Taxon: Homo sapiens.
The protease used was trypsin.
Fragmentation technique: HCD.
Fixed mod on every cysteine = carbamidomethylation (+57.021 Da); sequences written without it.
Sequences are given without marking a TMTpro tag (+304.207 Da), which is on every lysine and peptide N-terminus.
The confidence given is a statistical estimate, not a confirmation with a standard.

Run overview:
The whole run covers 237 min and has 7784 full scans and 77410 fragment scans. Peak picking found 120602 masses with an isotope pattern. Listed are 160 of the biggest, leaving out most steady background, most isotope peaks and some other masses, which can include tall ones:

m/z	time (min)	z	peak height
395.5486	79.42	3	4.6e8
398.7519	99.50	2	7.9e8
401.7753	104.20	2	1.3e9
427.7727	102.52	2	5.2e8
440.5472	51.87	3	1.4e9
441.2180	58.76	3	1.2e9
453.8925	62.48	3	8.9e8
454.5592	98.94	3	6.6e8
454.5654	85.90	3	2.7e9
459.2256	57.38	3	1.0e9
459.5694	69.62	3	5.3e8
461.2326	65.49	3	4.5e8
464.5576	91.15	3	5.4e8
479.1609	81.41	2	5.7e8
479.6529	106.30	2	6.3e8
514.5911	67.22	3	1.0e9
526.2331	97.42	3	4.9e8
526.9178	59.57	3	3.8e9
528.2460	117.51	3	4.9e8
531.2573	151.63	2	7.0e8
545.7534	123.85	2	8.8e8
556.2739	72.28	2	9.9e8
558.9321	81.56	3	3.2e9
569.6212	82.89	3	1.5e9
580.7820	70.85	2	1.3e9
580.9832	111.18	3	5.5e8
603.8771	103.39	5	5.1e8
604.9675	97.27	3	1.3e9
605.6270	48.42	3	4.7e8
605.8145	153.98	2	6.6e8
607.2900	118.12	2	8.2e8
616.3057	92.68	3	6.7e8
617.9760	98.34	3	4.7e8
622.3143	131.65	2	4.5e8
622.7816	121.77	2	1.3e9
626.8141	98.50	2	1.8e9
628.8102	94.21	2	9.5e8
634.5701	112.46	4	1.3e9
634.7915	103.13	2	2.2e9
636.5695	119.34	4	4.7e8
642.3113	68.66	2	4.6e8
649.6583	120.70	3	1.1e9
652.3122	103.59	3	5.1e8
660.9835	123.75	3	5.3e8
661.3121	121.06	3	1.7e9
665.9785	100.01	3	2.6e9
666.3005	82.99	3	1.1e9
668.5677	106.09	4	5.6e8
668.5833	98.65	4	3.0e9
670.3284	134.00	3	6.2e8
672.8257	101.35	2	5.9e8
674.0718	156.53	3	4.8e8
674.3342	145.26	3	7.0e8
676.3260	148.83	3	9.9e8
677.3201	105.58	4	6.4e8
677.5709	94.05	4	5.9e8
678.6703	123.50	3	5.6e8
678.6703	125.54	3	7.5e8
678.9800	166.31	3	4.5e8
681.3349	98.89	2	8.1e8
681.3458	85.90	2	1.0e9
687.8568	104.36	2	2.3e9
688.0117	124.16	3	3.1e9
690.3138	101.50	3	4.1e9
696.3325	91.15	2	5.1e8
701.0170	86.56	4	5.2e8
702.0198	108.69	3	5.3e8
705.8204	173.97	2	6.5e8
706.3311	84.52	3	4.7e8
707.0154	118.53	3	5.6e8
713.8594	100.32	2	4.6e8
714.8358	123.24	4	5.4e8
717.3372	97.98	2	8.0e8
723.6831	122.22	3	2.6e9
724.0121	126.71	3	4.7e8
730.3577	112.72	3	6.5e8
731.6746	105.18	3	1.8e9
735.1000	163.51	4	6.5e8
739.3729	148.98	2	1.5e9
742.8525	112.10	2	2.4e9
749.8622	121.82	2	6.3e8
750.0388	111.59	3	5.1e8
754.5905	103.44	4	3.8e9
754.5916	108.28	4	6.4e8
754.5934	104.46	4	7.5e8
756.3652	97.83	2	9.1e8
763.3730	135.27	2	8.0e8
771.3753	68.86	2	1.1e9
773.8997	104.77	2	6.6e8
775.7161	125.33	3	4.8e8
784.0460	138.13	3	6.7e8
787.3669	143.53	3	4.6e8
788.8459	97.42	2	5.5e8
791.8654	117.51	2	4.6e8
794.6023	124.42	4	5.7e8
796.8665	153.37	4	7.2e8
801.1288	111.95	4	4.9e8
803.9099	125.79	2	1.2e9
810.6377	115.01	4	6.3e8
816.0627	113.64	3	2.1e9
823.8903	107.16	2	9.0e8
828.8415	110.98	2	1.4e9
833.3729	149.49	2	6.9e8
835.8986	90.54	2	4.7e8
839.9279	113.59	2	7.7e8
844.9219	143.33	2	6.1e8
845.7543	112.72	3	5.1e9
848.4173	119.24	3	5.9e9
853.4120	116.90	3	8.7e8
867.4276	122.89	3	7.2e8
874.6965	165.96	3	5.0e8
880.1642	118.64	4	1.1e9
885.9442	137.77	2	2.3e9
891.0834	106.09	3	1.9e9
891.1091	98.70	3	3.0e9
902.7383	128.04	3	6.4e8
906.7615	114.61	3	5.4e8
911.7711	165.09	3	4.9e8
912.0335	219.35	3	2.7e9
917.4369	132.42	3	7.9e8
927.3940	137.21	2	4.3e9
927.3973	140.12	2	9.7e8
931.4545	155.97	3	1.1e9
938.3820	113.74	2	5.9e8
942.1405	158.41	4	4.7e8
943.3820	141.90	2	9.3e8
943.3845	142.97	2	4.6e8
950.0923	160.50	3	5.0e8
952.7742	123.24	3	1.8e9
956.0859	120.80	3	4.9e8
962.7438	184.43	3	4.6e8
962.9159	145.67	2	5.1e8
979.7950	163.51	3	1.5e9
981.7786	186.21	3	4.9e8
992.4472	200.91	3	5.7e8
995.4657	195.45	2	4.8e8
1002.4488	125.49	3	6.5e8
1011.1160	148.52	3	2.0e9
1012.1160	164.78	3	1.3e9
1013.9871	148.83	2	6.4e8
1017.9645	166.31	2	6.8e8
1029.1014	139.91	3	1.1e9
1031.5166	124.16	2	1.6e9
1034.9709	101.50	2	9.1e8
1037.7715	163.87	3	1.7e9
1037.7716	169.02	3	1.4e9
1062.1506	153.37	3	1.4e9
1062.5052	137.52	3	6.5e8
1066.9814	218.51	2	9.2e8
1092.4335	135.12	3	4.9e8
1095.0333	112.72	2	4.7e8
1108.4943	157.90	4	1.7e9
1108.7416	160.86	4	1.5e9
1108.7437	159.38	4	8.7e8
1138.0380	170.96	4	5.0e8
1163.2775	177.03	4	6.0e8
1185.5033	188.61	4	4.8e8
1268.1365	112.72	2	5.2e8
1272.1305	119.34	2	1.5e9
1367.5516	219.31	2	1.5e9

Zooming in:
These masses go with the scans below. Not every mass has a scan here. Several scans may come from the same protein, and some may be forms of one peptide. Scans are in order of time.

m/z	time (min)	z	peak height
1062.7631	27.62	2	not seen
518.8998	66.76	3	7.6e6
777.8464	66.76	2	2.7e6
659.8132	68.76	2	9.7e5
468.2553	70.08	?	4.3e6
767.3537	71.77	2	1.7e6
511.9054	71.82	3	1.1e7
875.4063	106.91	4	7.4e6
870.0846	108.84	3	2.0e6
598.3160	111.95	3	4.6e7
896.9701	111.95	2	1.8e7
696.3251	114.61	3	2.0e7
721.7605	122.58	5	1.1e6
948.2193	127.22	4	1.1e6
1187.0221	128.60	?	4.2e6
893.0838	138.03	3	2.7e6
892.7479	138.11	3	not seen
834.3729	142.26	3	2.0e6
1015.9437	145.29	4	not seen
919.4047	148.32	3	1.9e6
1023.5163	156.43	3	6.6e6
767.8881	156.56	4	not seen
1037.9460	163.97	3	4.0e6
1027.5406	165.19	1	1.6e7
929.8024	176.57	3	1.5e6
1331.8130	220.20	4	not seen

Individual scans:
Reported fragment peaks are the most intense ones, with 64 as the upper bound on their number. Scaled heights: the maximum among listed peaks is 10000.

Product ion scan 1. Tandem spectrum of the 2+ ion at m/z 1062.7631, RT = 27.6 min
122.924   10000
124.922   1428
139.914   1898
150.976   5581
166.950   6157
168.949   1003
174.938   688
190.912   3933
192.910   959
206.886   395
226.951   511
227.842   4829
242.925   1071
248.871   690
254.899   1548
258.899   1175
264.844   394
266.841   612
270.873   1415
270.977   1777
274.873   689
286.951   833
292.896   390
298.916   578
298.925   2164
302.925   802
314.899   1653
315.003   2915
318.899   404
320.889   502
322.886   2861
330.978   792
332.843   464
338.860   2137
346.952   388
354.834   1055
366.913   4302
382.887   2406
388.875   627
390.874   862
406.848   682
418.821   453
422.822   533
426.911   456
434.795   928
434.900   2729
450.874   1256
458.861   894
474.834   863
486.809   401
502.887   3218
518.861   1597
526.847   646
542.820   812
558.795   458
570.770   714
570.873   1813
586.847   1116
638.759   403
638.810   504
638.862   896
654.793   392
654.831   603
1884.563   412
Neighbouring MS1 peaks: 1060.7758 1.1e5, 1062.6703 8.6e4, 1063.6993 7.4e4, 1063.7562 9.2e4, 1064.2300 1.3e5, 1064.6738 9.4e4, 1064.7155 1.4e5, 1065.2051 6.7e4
Assigned peaks: no assignments
Putative peptide: unidentified

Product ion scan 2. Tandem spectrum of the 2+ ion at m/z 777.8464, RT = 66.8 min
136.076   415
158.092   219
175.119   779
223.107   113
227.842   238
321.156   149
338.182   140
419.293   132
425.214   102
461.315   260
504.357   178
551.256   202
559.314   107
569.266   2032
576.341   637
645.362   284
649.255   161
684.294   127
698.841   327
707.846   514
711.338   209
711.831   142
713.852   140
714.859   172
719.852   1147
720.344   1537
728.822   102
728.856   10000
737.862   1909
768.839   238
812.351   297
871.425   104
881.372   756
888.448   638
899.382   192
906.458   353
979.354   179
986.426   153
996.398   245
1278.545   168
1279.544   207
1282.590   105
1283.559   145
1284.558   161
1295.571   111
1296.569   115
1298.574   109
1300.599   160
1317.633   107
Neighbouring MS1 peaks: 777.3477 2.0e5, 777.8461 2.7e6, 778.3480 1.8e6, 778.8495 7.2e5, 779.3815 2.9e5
Assigned peaks:
  175.119 y1
  338.182 y2
  425.214 y3
  569.266 y5
  684.294 y6
  812.351 y7
  979.354 y8
  461.315 b1
  576.341 b2
  986.426 b5
  158.092 y1-NH3
  321.156 y2-NH3
  551.256 y5-H2O
  881.372 y8-H3PO4
  996.398 y9-H3PO4
  559.314 b2-NH3
  645.362 b3-H3PO4
  888.448 b5-H3PO4
  1282.590 b9-H3PO4
  728.856 parent-H3PO4++
  768.839 parent-H2O++
  136.076 imm. Y
Putative peptide: RDS[+79.9663]QDGSSYR - 0.99

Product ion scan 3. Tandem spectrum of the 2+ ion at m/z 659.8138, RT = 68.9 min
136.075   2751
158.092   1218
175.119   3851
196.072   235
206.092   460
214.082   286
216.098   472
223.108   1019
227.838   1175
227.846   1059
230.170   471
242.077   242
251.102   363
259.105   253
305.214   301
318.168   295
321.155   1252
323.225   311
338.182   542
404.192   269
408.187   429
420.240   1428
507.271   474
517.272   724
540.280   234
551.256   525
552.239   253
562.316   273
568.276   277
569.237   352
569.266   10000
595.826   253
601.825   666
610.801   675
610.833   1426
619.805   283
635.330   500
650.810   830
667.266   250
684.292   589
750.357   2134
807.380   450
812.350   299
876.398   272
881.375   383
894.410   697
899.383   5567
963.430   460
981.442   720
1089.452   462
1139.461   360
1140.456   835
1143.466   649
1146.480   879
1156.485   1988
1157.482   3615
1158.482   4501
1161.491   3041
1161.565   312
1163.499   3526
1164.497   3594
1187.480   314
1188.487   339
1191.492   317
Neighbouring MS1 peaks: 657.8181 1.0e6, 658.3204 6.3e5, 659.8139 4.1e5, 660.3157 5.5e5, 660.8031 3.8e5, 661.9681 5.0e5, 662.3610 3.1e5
Relative to scan 2, this peptide measures about 236.07 Da lighter. Shared peaks include that scan's y1, y2, y5, y6 and y7. Shifted by that mass: that scan's b5 to 750.357 (b4 here).
Assigned peaks:
  175.119 y1
  338.182 y2
  569.266 y5
  684.292 y6
  812.350 y7
  899.383 y8
  420.240 b1
  507.271 b2
  635.330 b3
  750.357 b4
  807.380 b5
  894.410 b6
  981.442 b7
  158.092 y1-NH3
  321.155 y2-NH3
  408.187 y3-NH3
  551.256 y5-H2O
  552.239 y5-NH3
  667.266 y6-NH3
  881.375 y8-H2O
  876.398 b6-H2O
  963.430 b7-H2O
  650.810 parent-H2O++
  216.098 SQ internal
  223.108 SY-CO internal
  251.102 SY internal
  136.075 imm. Y
  305.214 tag ion
Putative peptide: DSQDGSSYR - 0.99

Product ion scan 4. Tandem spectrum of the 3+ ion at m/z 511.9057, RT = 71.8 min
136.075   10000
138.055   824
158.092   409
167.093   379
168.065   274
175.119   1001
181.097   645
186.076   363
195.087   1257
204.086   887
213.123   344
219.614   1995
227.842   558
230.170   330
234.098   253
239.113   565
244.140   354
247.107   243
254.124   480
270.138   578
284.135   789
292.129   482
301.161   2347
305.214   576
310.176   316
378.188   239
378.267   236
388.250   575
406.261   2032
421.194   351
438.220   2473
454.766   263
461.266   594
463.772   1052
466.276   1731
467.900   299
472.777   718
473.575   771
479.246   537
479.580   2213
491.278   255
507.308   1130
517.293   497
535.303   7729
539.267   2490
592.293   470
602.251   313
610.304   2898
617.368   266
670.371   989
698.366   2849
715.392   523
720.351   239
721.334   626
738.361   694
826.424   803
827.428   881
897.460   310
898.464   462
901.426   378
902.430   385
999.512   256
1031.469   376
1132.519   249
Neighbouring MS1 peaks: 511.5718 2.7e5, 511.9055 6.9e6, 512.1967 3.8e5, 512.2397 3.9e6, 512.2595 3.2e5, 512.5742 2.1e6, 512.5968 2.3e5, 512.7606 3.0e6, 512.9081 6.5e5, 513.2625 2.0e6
Assigned peaks:
  175.119 y1
  406.261 b1
  535.303 b2
  698.366 b3
  826.424 b4
  897.460 b5
  158.092 y1-NH3
  244.140 y2-H3PO4
  301.161 y3-H3PO4
  438.220 y4-H3PO4
  219.614 y4-H3PO4++
  539.267 y5-H3PO4
  270.138 y5-H3PO4++
  610.304 y6-H3PO4
  738.361 y7-H3PO4
  901.426 y8-H3PO4
  517.293 b2-H2O
  378.267 a1
  507.308 a2
  670.371 a3
  479.246 parent-H3PO4+++
  167.093 HG-CO internal
  195.087 HG internal
  239.113 TH internal
  292.129 YQ internal
  136.075 imm. Y
  305.214 tag ion
  902.430 y8-H3PO4 iso1
Putative peptide: TEYQATHGS[+79.9663]R - 0.99

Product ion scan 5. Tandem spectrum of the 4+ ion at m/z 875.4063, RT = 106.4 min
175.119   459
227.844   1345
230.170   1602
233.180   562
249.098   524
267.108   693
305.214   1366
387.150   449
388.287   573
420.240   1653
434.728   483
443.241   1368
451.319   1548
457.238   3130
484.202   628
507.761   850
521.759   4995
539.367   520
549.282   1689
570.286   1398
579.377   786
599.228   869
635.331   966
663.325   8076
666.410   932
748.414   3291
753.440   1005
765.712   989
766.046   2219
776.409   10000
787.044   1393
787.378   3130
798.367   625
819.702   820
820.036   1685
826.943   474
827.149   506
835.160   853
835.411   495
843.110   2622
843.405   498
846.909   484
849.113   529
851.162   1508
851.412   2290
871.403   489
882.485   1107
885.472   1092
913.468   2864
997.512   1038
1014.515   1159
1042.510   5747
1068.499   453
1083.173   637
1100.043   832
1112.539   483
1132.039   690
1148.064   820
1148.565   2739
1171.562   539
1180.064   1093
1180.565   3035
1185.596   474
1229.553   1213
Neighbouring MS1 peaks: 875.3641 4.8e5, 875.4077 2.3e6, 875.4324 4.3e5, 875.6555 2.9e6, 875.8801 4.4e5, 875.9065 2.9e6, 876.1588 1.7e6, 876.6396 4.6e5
Assigned peaks:
  451.319 y1
  579.377 y2
  666.410 y3
  753.440 y4
  882.485 y5
  997.512 y6
  1112.539 y7
  819.702 y16+++
  420.240 b1
  549.282 b2
  663.325 b3
  776.409 b4
  913.468 b5
  457.238 b5++
  1042.510 b6
  521.759 b6++
  570.286 b7++
  1180.064 y16-H3PO4++
  635.331 a3
  748.414 a4
  885.472 a5
  1014.515 a6
  249.098 HE-H2O internal
  267.108 HE internal
  387.150 PSSD internal
  484.202 PPSSD internal
  599.228 PPSSDD internal
  305.214 tag ion
  820.036 y16+++ iso1
Putative peptide: DENLHEPPSSDDM[+15.9949]KS[+79.9663]DDESSQK - 0.35; DENLHEPPSS[+79.9663]DDM[+15.9949]KSDDESSQK - 0.30; DENLHEPPS[+79.9663]SDDM[+15.9949]KSDDESSQK - 0.30
The peaks do not settle the modification site.

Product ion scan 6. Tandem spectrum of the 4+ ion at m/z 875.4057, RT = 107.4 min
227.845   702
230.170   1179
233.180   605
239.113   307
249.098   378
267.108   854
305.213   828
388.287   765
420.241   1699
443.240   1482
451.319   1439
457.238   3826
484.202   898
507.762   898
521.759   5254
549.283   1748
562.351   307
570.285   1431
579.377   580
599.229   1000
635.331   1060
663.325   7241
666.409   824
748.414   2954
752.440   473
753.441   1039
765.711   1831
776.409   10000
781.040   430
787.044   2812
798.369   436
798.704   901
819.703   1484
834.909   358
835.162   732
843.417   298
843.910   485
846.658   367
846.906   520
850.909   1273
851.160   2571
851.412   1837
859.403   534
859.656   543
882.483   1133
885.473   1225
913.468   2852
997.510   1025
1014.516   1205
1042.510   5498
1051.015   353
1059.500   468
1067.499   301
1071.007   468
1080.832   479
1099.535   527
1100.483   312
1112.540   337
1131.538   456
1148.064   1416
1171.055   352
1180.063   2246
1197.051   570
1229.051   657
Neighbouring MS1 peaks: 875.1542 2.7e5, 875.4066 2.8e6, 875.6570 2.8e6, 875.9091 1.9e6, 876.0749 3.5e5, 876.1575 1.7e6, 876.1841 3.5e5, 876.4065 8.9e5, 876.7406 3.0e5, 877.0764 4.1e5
Assigned peaks:
  451.319 y1
  579.377 y2
  666.409 y3
  753.441 y4
  882.483 y5
  997.510 y6
  1112.540 y7
  1229.051 y16++
  819.703 y16+++
  420.241 b1
  549.283 b2
  663.325 b3
  776.409 b4
  913.468 b5
  457.238 b5++
  1042.510 b6
  521.759 b6++
  570.285 b7++
  562.351 y2-NH3
  1131.538 y15-H3PO4++
  1180.063 y16-H3PO4++
  1197.051 y16-CH4SO++
  635.331 a3
  748.414 a4
  885.473 a5
  1014.516 a6
  850.909 parent-H3PO4++++
  859.403 parent-CH4SO++++
  239.113 HE-CO internal
  249.098 HE-H2O internal
  267.108 HE internal
  305.213 tag ion
  851.160 parent-H3PO4++++ iso1
  851.412 parent-H3PO4++++ iso2
  859.656 parent-CH4SO++++ iso1
Putative peptide: DENLHEPPSS[+79.9663]DDM[+15.9949]KSDDESSQK - 0.35; DENLHEPPSSDDM[+15.9949]KS[+79.9663]DDESSQK - 0.35; DENLHEPPS[+79.9663]SDDM[+15.9949]KSDDESSQK - 0.30
The peaks do not settle the modification site.

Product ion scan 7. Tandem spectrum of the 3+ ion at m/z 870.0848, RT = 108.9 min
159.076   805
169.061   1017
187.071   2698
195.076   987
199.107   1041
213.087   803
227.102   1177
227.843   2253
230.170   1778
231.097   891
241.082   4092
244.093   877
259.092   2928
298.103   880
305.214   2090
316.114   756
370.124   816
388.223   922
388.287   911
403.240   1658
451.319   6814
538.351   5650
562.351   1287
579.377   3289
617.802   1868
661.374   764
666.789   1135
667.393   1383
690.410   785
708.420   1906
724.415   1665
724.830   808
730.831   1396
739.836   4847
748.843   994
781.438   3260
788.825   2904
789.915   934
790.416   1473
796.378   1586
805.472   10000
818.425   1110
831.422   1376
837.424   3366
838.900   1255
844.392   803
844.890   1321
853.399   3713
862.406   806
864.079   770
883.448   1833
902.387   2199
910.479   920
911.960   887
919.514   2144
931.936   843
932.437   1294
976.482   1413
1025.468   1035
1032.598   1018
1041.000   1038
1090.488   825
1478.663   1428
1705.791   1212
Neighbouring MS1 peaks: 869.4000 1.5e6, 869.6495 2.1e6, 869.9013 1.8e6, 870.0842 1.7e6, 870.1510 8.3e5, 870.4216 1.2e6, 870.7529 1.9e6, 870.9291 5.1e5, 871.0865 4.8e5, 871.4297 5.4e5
Assigned peaks:
  451.319 y1
  579.377 y2
  708.420 y3
  805.472 y4
  403.240 y4++
  919.514 y5
  1032.598 y6
  666.789 b9++
  788.825 b11++
  902.387 b13++
  562.351 y2-NH3
  690.410 y3-H2O
  388.223 b5-H3PO4++
  617.802 b9-H3PO4++
  1478.663 b11-H3PO4
  739.836 b11-H3PO4++
  796.378 b12-H3PO4++
  1705.791 b13-H3PO4
  853.399 b13-H3PO4++
  837.424 parent-H3PO4+++
  864.079 parent-H2O+++
  199.107 PE-CO internal
  227.102 PE internal
  244.093 NE internal
  305.214 tag ion
Putative peptide: GRTSS[+79.9663]TNEDEDLNPEQK - 0.60; GRTS[+79.9663]STNEDEDLNPEQK - 0.25; GRT[+79.9663]SSTNEDEDLNPEQK - 0.10
The peaks do not settle the modification site.

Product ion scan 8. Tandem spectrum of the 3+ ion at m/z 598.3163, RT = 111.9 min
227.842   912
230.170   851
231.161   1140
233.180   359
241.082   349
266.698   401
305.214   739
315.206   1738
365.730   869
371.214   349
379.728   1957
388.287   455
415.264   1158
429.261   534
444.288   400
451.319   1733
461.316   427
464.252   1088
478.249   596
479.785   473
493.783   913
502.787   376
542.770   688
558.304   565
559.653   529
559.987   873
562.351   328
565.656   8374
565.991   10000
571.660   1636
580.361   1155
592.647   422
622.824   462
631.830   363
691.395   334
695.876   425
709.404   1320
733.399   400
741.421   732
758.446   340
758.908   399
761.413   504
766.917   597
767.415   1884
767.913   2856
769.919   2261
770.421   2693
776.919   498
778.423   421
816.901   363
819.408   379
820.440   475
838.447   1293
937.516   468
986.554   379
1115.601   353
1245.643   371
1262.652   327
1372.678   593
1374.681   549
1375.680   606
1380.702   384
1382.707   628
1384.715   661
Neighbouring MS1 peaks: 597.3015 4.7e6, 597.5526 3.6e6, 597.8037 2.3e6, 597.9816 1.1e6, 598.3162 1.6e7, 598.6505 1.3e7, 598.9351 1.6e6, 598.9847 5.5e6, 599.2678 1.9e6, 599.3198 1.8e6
Assigned peaks:
  451.319 y1
  580.361 y2
  709.404 y3
  838.447 y4
  937.516 y5
  461.316 b1
  231.161 b1++
  478.249 b5++
  542.770 b6++
  562.351 y2-H2O
  691.395 y3-H2O
  820.440 y4-H2O
  315.206 b3-H3PO4++
  758.446 b4-H3PO4
  379.728 b4-H3PO4++
  429.261 b5-H3PO4++
  986.554 b6-H3PO4
  493.783 b6-H3PO4++
  1115.601 b7-H3PO4
  558.304 b7-H3PO4++
  622.824 b8-H3PO4++
  565.656 parent-H3PO4+++
  305.214 tag ion
  565.991 parent-H3PO4+++ iso1
Putative peptide: RVS[+79.9663]EVEEEK - 0.99

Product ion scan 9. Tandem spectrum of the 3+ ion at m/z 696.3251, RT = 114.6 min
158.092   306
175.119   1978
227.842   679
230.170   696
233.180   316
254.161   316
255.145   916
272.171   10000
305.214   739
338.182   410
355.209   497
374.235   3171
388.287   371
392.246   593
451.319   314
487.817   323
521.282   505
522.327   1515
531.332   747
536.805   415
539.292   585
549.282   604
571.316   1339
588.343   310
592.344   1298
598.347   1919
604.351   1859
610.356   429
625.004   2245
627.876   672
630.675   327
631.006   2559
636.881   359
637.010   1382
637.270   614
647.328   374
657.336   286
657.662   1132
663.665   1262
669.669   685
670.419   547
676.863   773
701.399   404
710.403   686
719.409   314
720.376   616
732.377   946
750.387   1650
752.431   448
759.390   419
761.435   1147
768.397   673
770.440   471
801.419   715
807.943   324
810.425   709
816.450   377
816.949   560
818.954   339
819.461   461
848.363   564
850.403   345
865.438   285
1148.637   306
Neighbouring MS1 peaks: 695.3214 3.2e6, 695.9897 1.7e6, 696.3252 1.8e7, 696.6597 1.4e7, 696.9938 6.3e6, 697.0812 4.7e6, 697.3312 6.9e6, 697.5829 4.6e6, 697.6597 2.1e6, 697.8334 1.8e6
Assigned peaks:
  175.119 y1
  272.171 y2
  637.270 y5
  848.363 y7
  536.805 b4++
  158.092 y1-NH3
  254.161 y2-H2O
  255.145 y2-NH3
  355.209 y3-H3PO4
  539.292 y5-H3PO4
  750.387 y7-H3PO4
  759.390 y11-H3PO4++
  487.817 b4-H3PO4++
  571.316 b5-H3PO4++
  676.863 b7-H3PO4++
  663.665 parent-H3PO4+++
  768.397 PAKS[+79.9663] internal
  305.214 tag ion
Putative peptide: S[+79.9663]PAKS[+79.9663]PNPST[+79.9663]PR - 0.98

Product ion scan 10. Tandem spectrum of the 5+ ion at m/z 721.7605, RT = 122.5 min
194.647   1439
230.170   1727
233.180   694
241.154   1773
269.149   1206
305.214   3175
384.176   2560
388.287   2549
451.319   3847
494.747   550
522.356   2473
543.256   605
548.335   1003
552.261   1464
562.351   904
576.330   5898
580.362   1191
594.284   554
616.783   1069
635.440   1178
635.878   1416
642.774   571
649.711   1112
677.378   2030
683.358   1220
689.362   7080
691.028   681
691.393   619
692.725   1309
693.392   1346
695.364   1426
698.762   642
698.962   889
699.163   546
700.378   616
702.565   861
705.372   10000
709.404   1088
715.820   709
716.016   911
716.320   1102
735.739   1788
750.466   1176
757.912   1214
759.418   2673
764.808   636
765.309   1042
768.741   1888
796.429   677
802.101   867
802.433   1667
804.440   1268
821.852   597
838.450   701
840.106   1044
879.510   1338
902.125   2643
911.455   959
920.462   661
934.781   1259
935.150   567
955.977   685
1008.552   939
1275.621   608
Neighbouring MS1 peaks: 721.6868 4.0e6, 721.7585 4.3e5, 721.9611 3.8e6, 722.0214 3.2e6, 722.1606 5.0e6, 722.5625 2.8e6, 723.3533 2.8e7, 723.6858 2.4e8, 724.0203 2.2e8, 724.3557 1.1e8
Assigned peaks: no assignments
Putative peptide: unknown

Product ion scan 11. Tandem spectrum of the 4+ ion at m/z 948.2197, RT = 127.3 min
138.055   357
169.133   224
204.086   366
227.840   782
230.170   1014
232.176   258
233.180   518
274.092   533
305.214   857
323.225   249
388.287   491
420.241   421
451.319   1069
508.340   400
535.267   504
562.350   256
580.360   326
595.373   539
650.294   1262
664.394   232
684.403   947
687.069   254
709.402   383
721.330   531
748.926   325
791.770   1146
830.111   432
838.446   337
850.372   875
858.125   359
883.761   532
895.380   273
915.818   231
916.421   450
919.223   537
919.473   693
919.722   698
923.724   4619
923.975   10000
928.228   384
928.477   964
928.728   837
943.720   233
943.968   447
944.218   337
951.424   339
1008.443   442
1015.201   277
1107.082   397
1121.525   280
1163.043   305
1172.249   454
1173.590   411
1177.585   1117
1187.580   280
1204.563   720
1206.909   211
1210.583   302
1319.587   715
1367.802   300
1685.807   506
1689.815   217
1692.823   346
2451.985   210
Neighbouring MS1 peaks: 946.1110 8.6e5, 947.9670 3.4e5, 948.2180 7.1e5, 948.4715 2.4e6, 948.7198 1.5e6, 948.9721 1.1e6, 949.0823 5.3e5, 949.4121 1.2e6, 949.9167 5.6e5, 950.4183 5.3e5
Assigned peaks:
  451.319 y1
  580.360 y2
  709.402 y3
  838.446 y4
  1367.802 y6
  684.403 y6++
  748.926 y7++
  791.770 y12+++
  830.111 y13+++
  1685.807 y21++
  420.241 b1
  535.267 b2
  650.294 b3
  721.330 b4
  850.372 b5
  951.424 b6
  1008.443 b7
  1121.525 b8
  562.350 y2-H2O
  1204.563 b9-H3PO4
  1319.587 b10-H3PO4
  1163.043 b16-H3PO4++
  923.724 parent-H3PO4++++
  943.720 parent-H2O++++
  943.968 parent-NH3++++
  305.214 tag ion
  923.975 parent-H3PO4++++ iso1
  944.218 parent-NH3++++ iso1
Putative peptide: DDDAETGLT[+79.9663]DGEEKEEPKEEEK - 0.99

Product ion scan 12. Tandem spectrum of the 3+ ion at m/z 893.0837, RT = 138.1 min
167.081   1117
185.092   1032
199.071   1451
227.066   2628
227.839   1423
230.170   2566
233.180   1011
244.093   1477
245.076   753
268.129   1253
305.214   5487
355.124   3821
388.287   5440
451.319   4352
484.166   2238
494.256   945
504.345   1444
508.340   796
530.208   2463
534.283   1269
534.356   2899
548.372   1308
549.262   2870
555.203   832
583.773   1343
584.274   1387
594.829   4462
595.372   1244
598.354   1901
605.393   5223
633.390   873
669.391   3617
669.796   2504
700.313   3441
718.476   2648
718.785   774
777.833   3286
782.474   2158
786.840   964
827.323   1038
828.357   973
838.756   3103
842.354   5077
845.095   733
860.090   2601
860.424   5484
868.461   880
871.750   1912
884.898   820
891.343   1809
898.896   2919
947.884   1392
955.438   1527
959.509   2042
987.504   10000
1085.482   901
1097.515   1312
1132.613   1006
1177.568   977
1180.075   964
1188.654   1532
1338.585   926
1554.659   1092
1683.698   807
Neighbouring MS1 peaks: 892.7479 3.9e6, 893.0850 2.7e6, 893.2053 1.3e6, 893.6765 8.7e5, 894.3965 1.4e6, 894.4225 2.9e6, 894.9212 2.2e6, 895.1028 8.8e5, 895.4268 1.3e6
Assigned peaks:
  451.319 y1
  598.354 y2
  669.391 y3
  782.474 y4
  534.283 b2
  1097.515 b6
  549.262 b6++
  718.785 b9++
  891.343 b12++
  947.884 b13++
  534.356 y2-CH4SO
  605.393 y3-CH4SO
  718.476 y4-CH4SO
  583.773 b7-H3PO4++
  1338.585 b9-H3PO4
  669.796 b9-H3PO4++
  1554.659 b11-H3PO4
  777.833 b11-H3PO4++
  1683.698 b12-H3PO4
  842.354 b12-H3PO4++
  898.896 b13-H3PO4++
  955.438 b14-H3PO4++
  860.090 parent-H3PO4+++
  305.214 tag ion
  584.274 b7-H3PO4++ iso1
  860.424 parent-H3PO4+++ iso1
Putative peptide: NDREYDS[+79.9663]GDTDEIIAM[+15.9949]K isolated at M+1 - 0.99

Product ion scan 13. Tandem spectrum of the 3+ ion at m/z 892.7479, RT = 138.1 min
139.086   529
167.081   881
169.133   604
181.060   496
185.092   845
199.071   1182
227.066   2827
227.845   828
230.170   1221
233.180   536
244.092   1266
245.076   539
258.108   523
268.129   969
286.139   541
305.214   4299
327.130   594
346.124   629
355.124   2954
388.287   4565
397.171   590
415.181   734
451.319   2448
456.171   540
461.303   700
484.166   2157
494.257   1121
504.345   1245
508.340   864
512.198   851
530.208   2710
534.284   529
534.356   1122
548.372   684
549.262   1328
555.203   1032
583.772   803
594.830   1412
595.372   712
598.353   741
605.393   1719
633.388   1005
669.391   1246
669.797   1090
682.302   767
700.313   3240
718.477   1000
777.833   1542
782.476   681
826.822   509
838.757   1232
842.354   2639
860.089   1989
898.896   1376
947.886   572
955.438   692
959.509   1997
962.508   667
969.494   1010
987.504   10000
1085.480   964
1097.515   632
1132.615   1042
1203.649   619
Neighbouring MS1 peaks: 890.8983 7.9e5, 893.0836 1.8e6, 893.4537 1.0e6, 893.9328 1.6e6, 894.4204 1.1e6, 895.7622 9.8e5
Assigned peaks:
  451.319 y1
  598.353 y2
  669.391 y3
  782.476 y4
  534.284 b2
  1097.515 b6
  549.262 b6++
  826.822 b11++
  947.886 b13++
  534.356 y2-CH4SO
  605.393 y3-CH4SO
  718.477 y4-CH4SO
  583.772 b7-H3PO4++
  669.797 b9-H3PO4++
  777.833 b11-H3PO4++
  842.354 b12-H3PO4++
  898.896 b13-H3PO4++
  955.438 b14-H3PO4++
  860.089 parent-H3PO4+++
  346.124 TDE internal
  305.214 tag ion
Putative peptide: NDREYDS[+79.9663]GDTDEIIAM[+15.9949]K - 0.98

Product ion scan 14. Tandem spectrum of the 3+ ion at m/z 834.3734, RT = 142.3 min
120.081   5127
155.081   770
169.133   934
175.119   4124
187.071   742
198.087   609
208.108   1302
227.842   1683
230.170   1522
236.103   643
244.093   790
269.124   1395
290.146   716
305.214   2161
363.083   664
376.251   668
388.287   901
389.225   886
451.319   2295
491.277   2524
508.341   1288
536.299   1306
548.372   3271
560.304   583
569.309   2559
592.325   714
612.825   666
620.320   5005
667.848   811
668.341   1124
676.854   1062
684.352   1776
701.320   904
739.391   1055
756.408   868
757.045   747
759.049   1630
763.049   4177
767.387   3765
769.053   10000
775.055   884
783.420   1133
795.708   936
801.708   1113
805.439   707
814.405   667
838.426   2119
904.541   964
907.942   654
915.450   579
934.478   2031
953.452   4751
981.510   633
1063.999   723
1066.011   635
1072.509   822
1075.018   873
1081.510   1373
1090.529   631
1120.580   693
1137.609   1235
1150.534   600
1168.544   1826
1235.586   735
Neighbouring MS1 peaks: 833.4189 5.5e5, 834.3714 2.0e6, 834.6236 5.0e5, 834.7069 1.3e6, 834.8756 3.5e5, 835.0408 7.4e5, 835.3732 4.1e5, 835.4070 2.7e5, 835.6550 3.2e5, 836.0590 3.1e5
Assigned peaks:
  175.119 y1
  376.251 b1
  491.277 b2
  620.320 b3
  767.387 b4
  838.426 b5
  953.452 b6
  1081.510 b7
  1168.544 b8
  1235.586 y11-H3PO4
  1150.534 b8-H2O
  592.325 a3
  739.391 a4
  801.708 parent-H3PO4+++
  269.124 PGN internal
  120.081 imm. F
  305.214 tag ion
Putative peptide: ADEFADQSPGNLSSS[+79.9663]S[+79.9663]LRR - 0.20; ADEFADQSPGNLSS[+79.9663]SS[+79.9663]LRR - 0.15; ADEFADQSPGNLS[+79.9663]SSS[+79.9663]LRR - 0.15; ADEFADQSPGNLSS[+79.9663]S[+79.9663]SLRR - 0.15
The peaks do not settle the modification site.

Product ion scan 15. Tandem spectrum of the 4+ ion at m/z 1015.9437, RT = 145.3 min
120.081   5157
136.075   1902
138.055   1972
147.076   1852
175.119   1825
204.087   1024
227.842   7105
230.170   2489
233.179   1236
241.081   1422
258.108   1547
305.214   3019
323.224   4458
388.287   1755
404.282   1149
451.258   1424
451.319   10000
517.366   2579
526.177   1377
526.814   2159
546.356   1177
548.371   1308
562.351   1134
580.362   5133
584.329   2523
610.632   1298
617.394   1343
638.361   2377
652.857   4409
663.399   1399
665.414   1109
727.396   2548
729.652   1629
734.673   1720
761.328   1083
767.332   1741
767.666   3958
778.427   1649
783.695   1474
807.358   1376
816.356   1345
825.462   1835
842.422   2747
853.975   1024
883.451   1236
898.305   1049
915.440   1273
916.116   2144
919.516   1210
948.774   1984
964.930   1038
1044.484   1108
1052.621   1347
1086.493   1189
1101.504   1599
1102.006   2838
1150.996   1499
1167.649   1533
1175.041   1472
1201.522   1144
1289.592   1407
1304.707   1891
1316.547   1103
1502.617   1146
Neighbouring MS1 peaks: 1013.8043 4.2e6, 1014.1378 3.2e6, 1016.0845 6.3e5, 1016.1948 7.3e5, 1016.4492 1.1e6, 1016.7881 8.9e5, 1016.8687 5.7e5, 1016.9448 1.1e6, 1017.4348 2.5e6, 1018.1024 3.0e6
Assigned peaks: no assignments
Putative peptide: unknown

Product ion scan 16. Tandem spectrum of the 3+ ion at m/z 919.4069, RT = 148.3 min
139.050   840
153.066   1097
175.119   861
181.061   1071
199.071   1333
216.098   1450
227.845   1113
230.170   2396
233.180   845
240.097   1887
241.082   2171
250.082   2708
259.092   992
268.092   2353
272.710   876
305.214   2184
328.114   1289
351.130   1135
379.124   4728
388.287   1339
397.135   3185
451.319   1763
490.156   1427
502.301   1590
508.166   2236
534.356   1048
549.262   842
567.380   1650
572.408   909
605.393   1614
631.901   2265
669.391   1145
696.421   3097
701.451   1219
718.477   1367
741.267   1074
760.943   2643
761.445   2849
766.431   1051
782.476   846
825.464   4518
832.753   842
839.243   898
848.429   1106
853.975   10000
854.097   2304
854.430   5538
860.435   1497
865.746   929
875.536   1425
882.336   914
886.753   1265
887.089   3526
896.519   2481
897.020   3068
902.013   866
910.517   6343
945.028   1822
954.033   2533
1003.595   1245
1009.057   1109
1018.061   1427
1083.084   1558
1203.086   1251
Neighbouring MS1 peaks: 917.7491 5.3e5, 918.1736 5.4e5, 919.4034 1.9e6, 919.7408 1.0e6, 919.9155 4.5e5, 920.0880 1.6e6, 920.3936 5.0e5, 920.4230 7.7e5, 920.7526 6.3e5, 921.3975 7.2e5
Relative to scan 13, this peptide measures about 79.98 Da heavier. The peaks in common include scan 13's b6++, y1, y3 and y4.
Assigned peaks:
  451.319 y1
  669.391 y3
  782.476 y4
  549.262 b6++
  534.356 y2-CH4SO
  605.393 y3-CH4SO
  718.477 y4-CH4SO
  882.336 b12-H3PO4++
  886.753 parent-H3PO4+++
  305.214 tag ion
  887.089 parent-H3PO4+++ iso1
Putative peptide: NDREYDS[+79.9663]GDT[+79.9663]DEIIAM[+15.9949]K - 0.65; NDREY[+79.9663]DS[+79.9663]GDTDEIIAM[+15.9949]K - 0.15; NDREY[+79.9663]DSGDT[+79.9663]DEIIAM[+15.9949]K - 0.10
The peaks do not settle the modification site.

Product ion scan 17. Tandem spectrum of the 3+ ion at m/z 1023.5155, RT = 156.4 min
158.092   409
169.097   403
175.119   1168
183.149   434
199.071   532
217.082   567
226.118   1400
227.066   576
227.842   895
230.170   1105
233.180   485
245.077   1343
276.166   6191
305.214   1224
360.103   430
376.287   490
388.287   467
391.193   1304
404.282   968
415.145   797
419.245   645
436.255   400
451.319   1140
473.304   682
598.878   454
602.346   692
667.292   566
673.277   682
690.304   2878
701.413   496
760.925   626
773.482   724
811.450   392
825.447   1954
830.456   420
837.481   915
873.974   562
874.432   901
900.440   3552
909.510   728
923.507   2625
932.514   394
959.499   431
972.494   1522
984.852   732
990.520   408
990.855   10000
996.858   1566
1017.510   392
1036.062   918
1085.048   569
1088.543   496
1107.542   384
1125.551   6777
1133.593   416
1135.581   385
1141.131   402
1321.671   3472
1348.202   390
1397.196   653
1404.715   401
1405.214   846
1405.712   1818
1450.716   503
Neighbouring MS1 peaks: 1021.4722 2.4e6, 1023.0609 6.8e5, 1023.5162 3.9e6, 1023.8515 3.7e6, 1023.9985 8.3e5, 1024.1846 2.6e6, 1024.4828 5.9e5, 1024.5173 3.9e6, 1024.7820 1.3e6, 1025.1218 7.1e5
Assigned peaks:
  175.119 y1
  276.166 y2
  391.193 y3
  690.304 y6
  900.440 y8
  1125.551 y10
  1321.671 y12
  1450.716 y13
  1135.581 y17++
  404.282 b1
  874.432 b9++
  972.494 b11++
  1085.048 b13++
  1397.196 b19++
  158.092 y1-NH3
  673.277 y6-NH3
  1107.542 y10-H2O
  473.304 b2-H3PO4
  602.346 b3-H3PO4
  701.413 b4-H3PO4
  830.456 b5-H3PO4
  959.499 b6-H3PO4
  1088.543 b7-H3PO4
  760.925 b8-H3PO4++
  825.447 b9-H3PO4++
  873.974 b10-H3PO4++
  923.507 b11-H3PO4++
  1036.062 b13-H3PO4++
  1141.131 b15-H3PO4++
  1348.202 b19-H3PO4++
  376.287 a1
  990.855 parent-H3PO4+++
  1017.510 parent-H2O+++
  199.071 DT-H2O internal
  217.082 DT internal
  226.118 PQ internal
  415.145 PSDD internal
  436.255 PQPL internal
  305.214 tag ion
Putative peptide: VS[+79.9663]EVEEEKEPVPQPLPSDDTR - 0.99

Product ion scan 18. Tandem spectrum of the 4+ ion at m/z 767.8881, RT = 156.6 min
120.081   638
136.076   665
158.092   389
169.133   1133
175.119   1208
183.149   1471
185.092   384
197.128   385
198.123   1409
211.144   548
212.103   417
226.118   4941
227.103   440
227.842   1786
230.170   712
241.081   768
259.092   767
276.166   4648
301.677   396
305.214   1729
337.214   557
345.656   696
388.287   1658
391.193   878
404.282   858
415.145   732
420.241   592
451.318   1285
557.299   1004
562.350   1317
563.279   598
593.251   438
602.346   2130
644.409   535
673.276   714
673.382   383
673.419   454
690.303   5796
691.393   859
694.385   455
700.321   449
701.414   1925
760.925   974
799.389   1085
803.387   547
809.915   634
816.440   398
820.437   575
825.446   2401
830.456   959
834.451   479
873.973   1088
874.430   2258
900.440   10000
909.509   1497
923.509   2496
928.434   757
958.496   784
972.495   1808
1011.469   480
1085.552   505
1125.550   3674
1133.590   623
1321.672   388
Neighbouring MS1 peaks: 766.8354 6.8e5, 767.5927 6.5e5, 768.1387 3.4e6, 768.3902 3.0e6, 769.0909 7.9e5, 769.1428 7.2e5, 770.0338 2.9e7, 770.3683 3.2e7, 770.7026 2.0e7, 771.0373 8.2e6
Same neutral mass as scan 17, in a different charge state and at about the same time. The peaks in common include scan 17's b11++, y1, y2, y3, y6, y8, y10 and y12.
Assigned peaks:
  175.119 y1
  276.166 y2
  391.193 y3
  593.251 y5
  690.303 y6
  345.656 y6++
  803.387 y7
  900.440 y8
  1125.550 y10
  563.279 y10++
  1321.672 y12
  404.282 b1
  700.321 b3
  799.389 b4
  928.434 b5
  809.915 b8++
  874.430 b9++
  972.495 b11++
  158.092 y1-NH3
  673.276 y6-NH3
  1011.469 y9-NH3
  602.346 b3-H3PO4
  701.414 b4-H3PO4
  830.456 b5-H3PO4
  760.925 b8-H3PO4++
  825.446 b9-H3PO4++
  873.973 b10-H3PO4++
  923.509 b11-H3PO4++
  169.133 PV-CO internal
  183.149 PL-CO internal
  185.092 PS internal
  197.128 PV internal
  198.123 PQ-CO internal
  211.144 PL internal
  226.118 PQ internal
  227.103 EP internal
  241.081 EE-H2O internal
  259.092 EE internal
  415.145 PSDD internal
  562.350 EK internal
  673.382 EEK-H2O internal
  691.393 EEK internal
  820.437 EEEK internal
  305.214 tag ion
Putative peptide: VS[+79.9663]EVEEEKEPVPQPLPSDDTR - 0.99

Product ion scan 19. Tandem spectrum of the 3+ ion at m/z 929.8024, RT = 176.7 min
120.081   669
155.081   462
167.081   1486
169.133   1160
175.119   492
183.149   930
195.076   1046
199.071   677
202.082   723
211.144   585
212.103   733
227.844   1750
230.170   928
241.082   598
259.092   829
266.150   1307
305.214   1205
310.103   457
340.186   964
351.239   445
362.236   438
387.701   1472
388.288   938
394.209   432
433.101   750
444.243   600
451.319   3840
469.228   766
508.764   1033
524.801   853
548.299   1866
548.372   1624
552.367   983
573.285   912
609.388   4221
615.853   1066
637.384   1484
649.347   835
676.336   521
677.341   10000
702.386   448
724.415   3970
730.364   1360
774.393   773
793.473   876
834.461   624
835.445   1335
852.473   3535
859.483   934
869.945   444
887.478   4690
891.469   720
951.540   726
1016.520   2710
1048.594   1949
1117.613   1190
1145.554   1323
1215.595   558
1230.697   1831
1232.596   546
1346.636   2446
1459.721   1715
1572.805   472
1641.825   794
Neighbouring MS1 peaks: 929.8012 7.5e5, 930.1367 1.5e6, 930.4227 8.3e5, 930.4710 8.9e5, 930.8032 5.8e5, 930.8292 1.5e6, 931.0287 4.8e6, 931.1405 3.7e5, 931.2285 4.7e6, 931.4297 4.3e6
Assigned peaks:
  451.319 y1
  552.367 y2
  609.388 y3
  724.415 y4
  852.473 y5
  951.540 y6
  1048.594 y7
  524.801 y7++
  1215.595 y8
  362.236 b1
  548.299 b3
  677.341 b4
  774.393 b5
  887.478 b6
  1016.520 b7
  1145.554 b8
  1232.596 b9
  1346.636 b10
  1459.721 b11
  1572.805 b12
  834.461 y5-H2O
  835.445 y5-NH3
  1117.613 y8-H3PO4
  1230.697 y9-H3PO4
  615.853 y9-H3PO4++
  1641.825 b13-H3PO4
  649.347 a4
  859.483 a6
  183.149 PI-CO internal
  202.082 SN internal
  211.144 PI internal
  241.082 EE-H2O internal
  259.092 EE internal
  340.186 EPI internal
  469.228 EEPI internal
  305.214 tag ion
Putative peptide: GGEEPIEESNILS[+79.9663]PVQDGTK - 0.99

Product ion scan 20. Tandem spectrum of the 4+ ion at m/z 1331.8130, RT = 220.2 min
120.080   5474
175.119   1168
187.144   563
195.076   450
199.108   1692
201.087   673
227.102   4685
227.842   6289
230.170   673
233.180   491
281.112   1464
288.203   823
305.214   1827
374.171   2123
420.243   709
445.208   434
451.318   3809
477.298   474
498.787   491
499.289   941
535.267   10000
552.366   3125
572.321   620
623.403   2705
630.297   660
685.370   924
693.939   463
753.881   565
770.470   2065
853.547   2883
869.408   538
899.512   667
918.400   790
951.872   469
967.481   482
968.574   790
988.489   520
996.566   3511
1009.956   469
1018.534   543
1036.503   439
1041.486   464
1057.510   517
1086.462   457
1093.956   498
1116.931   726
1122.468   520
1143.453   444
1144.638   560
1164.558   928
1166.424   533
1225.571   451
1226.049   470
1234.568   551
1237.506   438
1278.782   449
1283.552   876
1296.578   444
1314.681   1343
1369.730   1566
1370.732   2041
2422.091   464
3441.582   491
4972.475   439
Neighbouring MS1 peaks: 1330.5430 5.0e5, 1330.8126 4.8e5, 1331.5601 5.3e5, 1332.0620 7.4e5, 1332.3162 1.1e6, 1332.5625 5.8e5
Assigned peaks:
  451.318 y1
  552.366 y2
  623.403 y3
  770.470 y4
  899.512 y5
  996.566 y6
  498.787 y6++
  572.321 y7++
  1369.730 y9
  685.370 y9++
  420.243 b1
  535.267 b2
  967.481 b6
  1036.503 b7-H3PO4
  1164.558 b8-H3PO4
  951.872 b14-H3PO4++
  199.108 PT internal
  201.087 EA internal
  227.102 PE internal
  374.171 PEF internal
  445.208 APEF internal
  120.080 imm. F
  305.214 tag ion
  1370.732 y9 iso1
Putative peptide: DDPPTHS[+79.9663]QPDS[+79.9663]DDEAEEIQWS[+79.9663]DDENTATLTAPEFPEFATK - 0.35; DDPPTHS[+79.9663]QPDS[+79.9663]DDEAEEIQWSDDENT[+79.9663]ATLTAPEFPEFATK - 0.15; DDPPTHS[+79.9663]QPDS[+79.9663]DDEAEEIQWSDDENTAT[+79.9663]LTAPEFPEFATK - 0.15; DDPPTHS[+79.9663]QPDS[+79.9663]DDEAEEIQWSDDENTATLT[+79.9663]APEFPEFATK - 0.10
The peaks do not settle the modification site.

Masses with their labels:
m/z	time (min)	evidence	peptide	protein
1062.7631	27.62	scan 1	not assigned	-
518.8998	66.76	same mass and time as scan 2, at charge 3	RDS[+79.9663]QDGSSYR	LASP1
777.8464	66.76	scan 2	RDS[+79.9663]QDGSSYR	LASP1
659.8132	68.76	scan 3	DSQDGSSYR	LASP1
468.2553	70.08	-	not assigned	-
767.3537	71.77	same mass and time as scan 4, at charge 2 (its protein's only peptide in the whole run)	TEYQATHGS[+79.9663]R	EPB41L4B (rests on one peptide)
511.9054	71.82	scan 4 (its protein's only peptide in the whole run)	TEYQATHGS[+79.9663]R	EPB41L4B (rests on one peptide)
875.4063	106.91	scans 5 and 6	DENLHEPPSSDDM[+15.9949]KS[+79.9663]DDESSQK (site uncertain)	TCF12
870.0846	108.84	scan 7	GRTSS[+79.9663]TNEDEDLNPEQK (site uncertain)	TCF12
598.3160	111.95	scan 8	RVS[+79.9663]EVEEEK	SART1
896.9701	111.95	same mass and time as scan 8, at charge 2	RVS[+79.9663]EVEEEK	SART1
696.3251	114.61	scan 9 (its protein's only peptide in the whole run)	S[+79.9663]PAKS[+79.9663]PNPST[+79.9663]PR	RSL1D1 (rests on one peptide)
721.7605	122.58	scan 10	not assigned	-
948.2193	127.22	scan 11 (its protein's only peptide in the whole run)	DDDAETGLT[+79.9663]DGEEKEEPKEEEK	SYT1 (rests on one peptide)
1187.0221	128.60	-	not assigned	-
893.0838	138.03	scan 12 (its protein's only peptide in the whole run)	NDREYDS[+79.9663]GDTDEIIAM[+15.9949]K isolated at M+1	NOL8 (rests on one peptide)
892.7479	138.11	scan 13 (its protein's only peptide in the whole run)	NDREYDS[+79.9663]GDTDEIIAM[+15.9949]K	NOL8 (rests on one peptide)
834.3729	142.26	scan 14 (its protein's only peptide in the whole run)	ADEFADQSPGNLSSS[+79.9663]S[+79.9663]LRR (only a guess)	BORA, if the peptide is right (rests on one peptide)
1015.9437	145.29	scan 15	not assigned	-
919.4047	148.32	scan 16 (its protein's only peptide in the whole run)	NDREYDS[+79.9663]GDT[+79.9663]DEIIAM[+15.9949]K (site uncertain)	NOL8 (rests on one peptide)
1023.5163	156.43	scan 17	VS[+79.9663]EVEEEKEPVPQPLPSDDTR	SART1
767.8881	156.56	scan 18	VS[+79.9663]EVEEEKEPVPQPLPSDDTR	SART1
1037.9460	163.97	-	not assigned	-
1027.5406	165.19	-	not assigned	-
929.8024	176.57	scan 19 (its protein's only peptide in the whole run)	GGEEPIEESNILS[+79.9663]PVQDGTK	ITPR2 (rests on one peptide)
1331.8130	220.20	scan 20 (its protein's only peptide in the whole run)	DDPPTHS[+79.9663]QPDS[+79.9663]DDEAEEIQWS[+79.9663]DDENTATLTAPEFPEFATK (only a guess)	CDC123, if the peptide is right (rests on one peptide)

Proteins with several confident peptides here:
- Scans 2 and 3: 2 peptides of LIM and SH3 domain protein 1 (LASP1, Q14847). These scans cover residues 144-153 of its 261 residues.
- Scans 5, 6 and 7: 2 peptides of Transcription factor 12 (TCF12, Q99081). These scans cover residues 526-547 and 555-571 of its 682 residues.
- Scans 8, 17 and 18: 2 peptides of U4/U6.U5 tri-snRNP-associated protein 1 (SART1, O43290). These scans cover residues 446-467 of its 800 residues.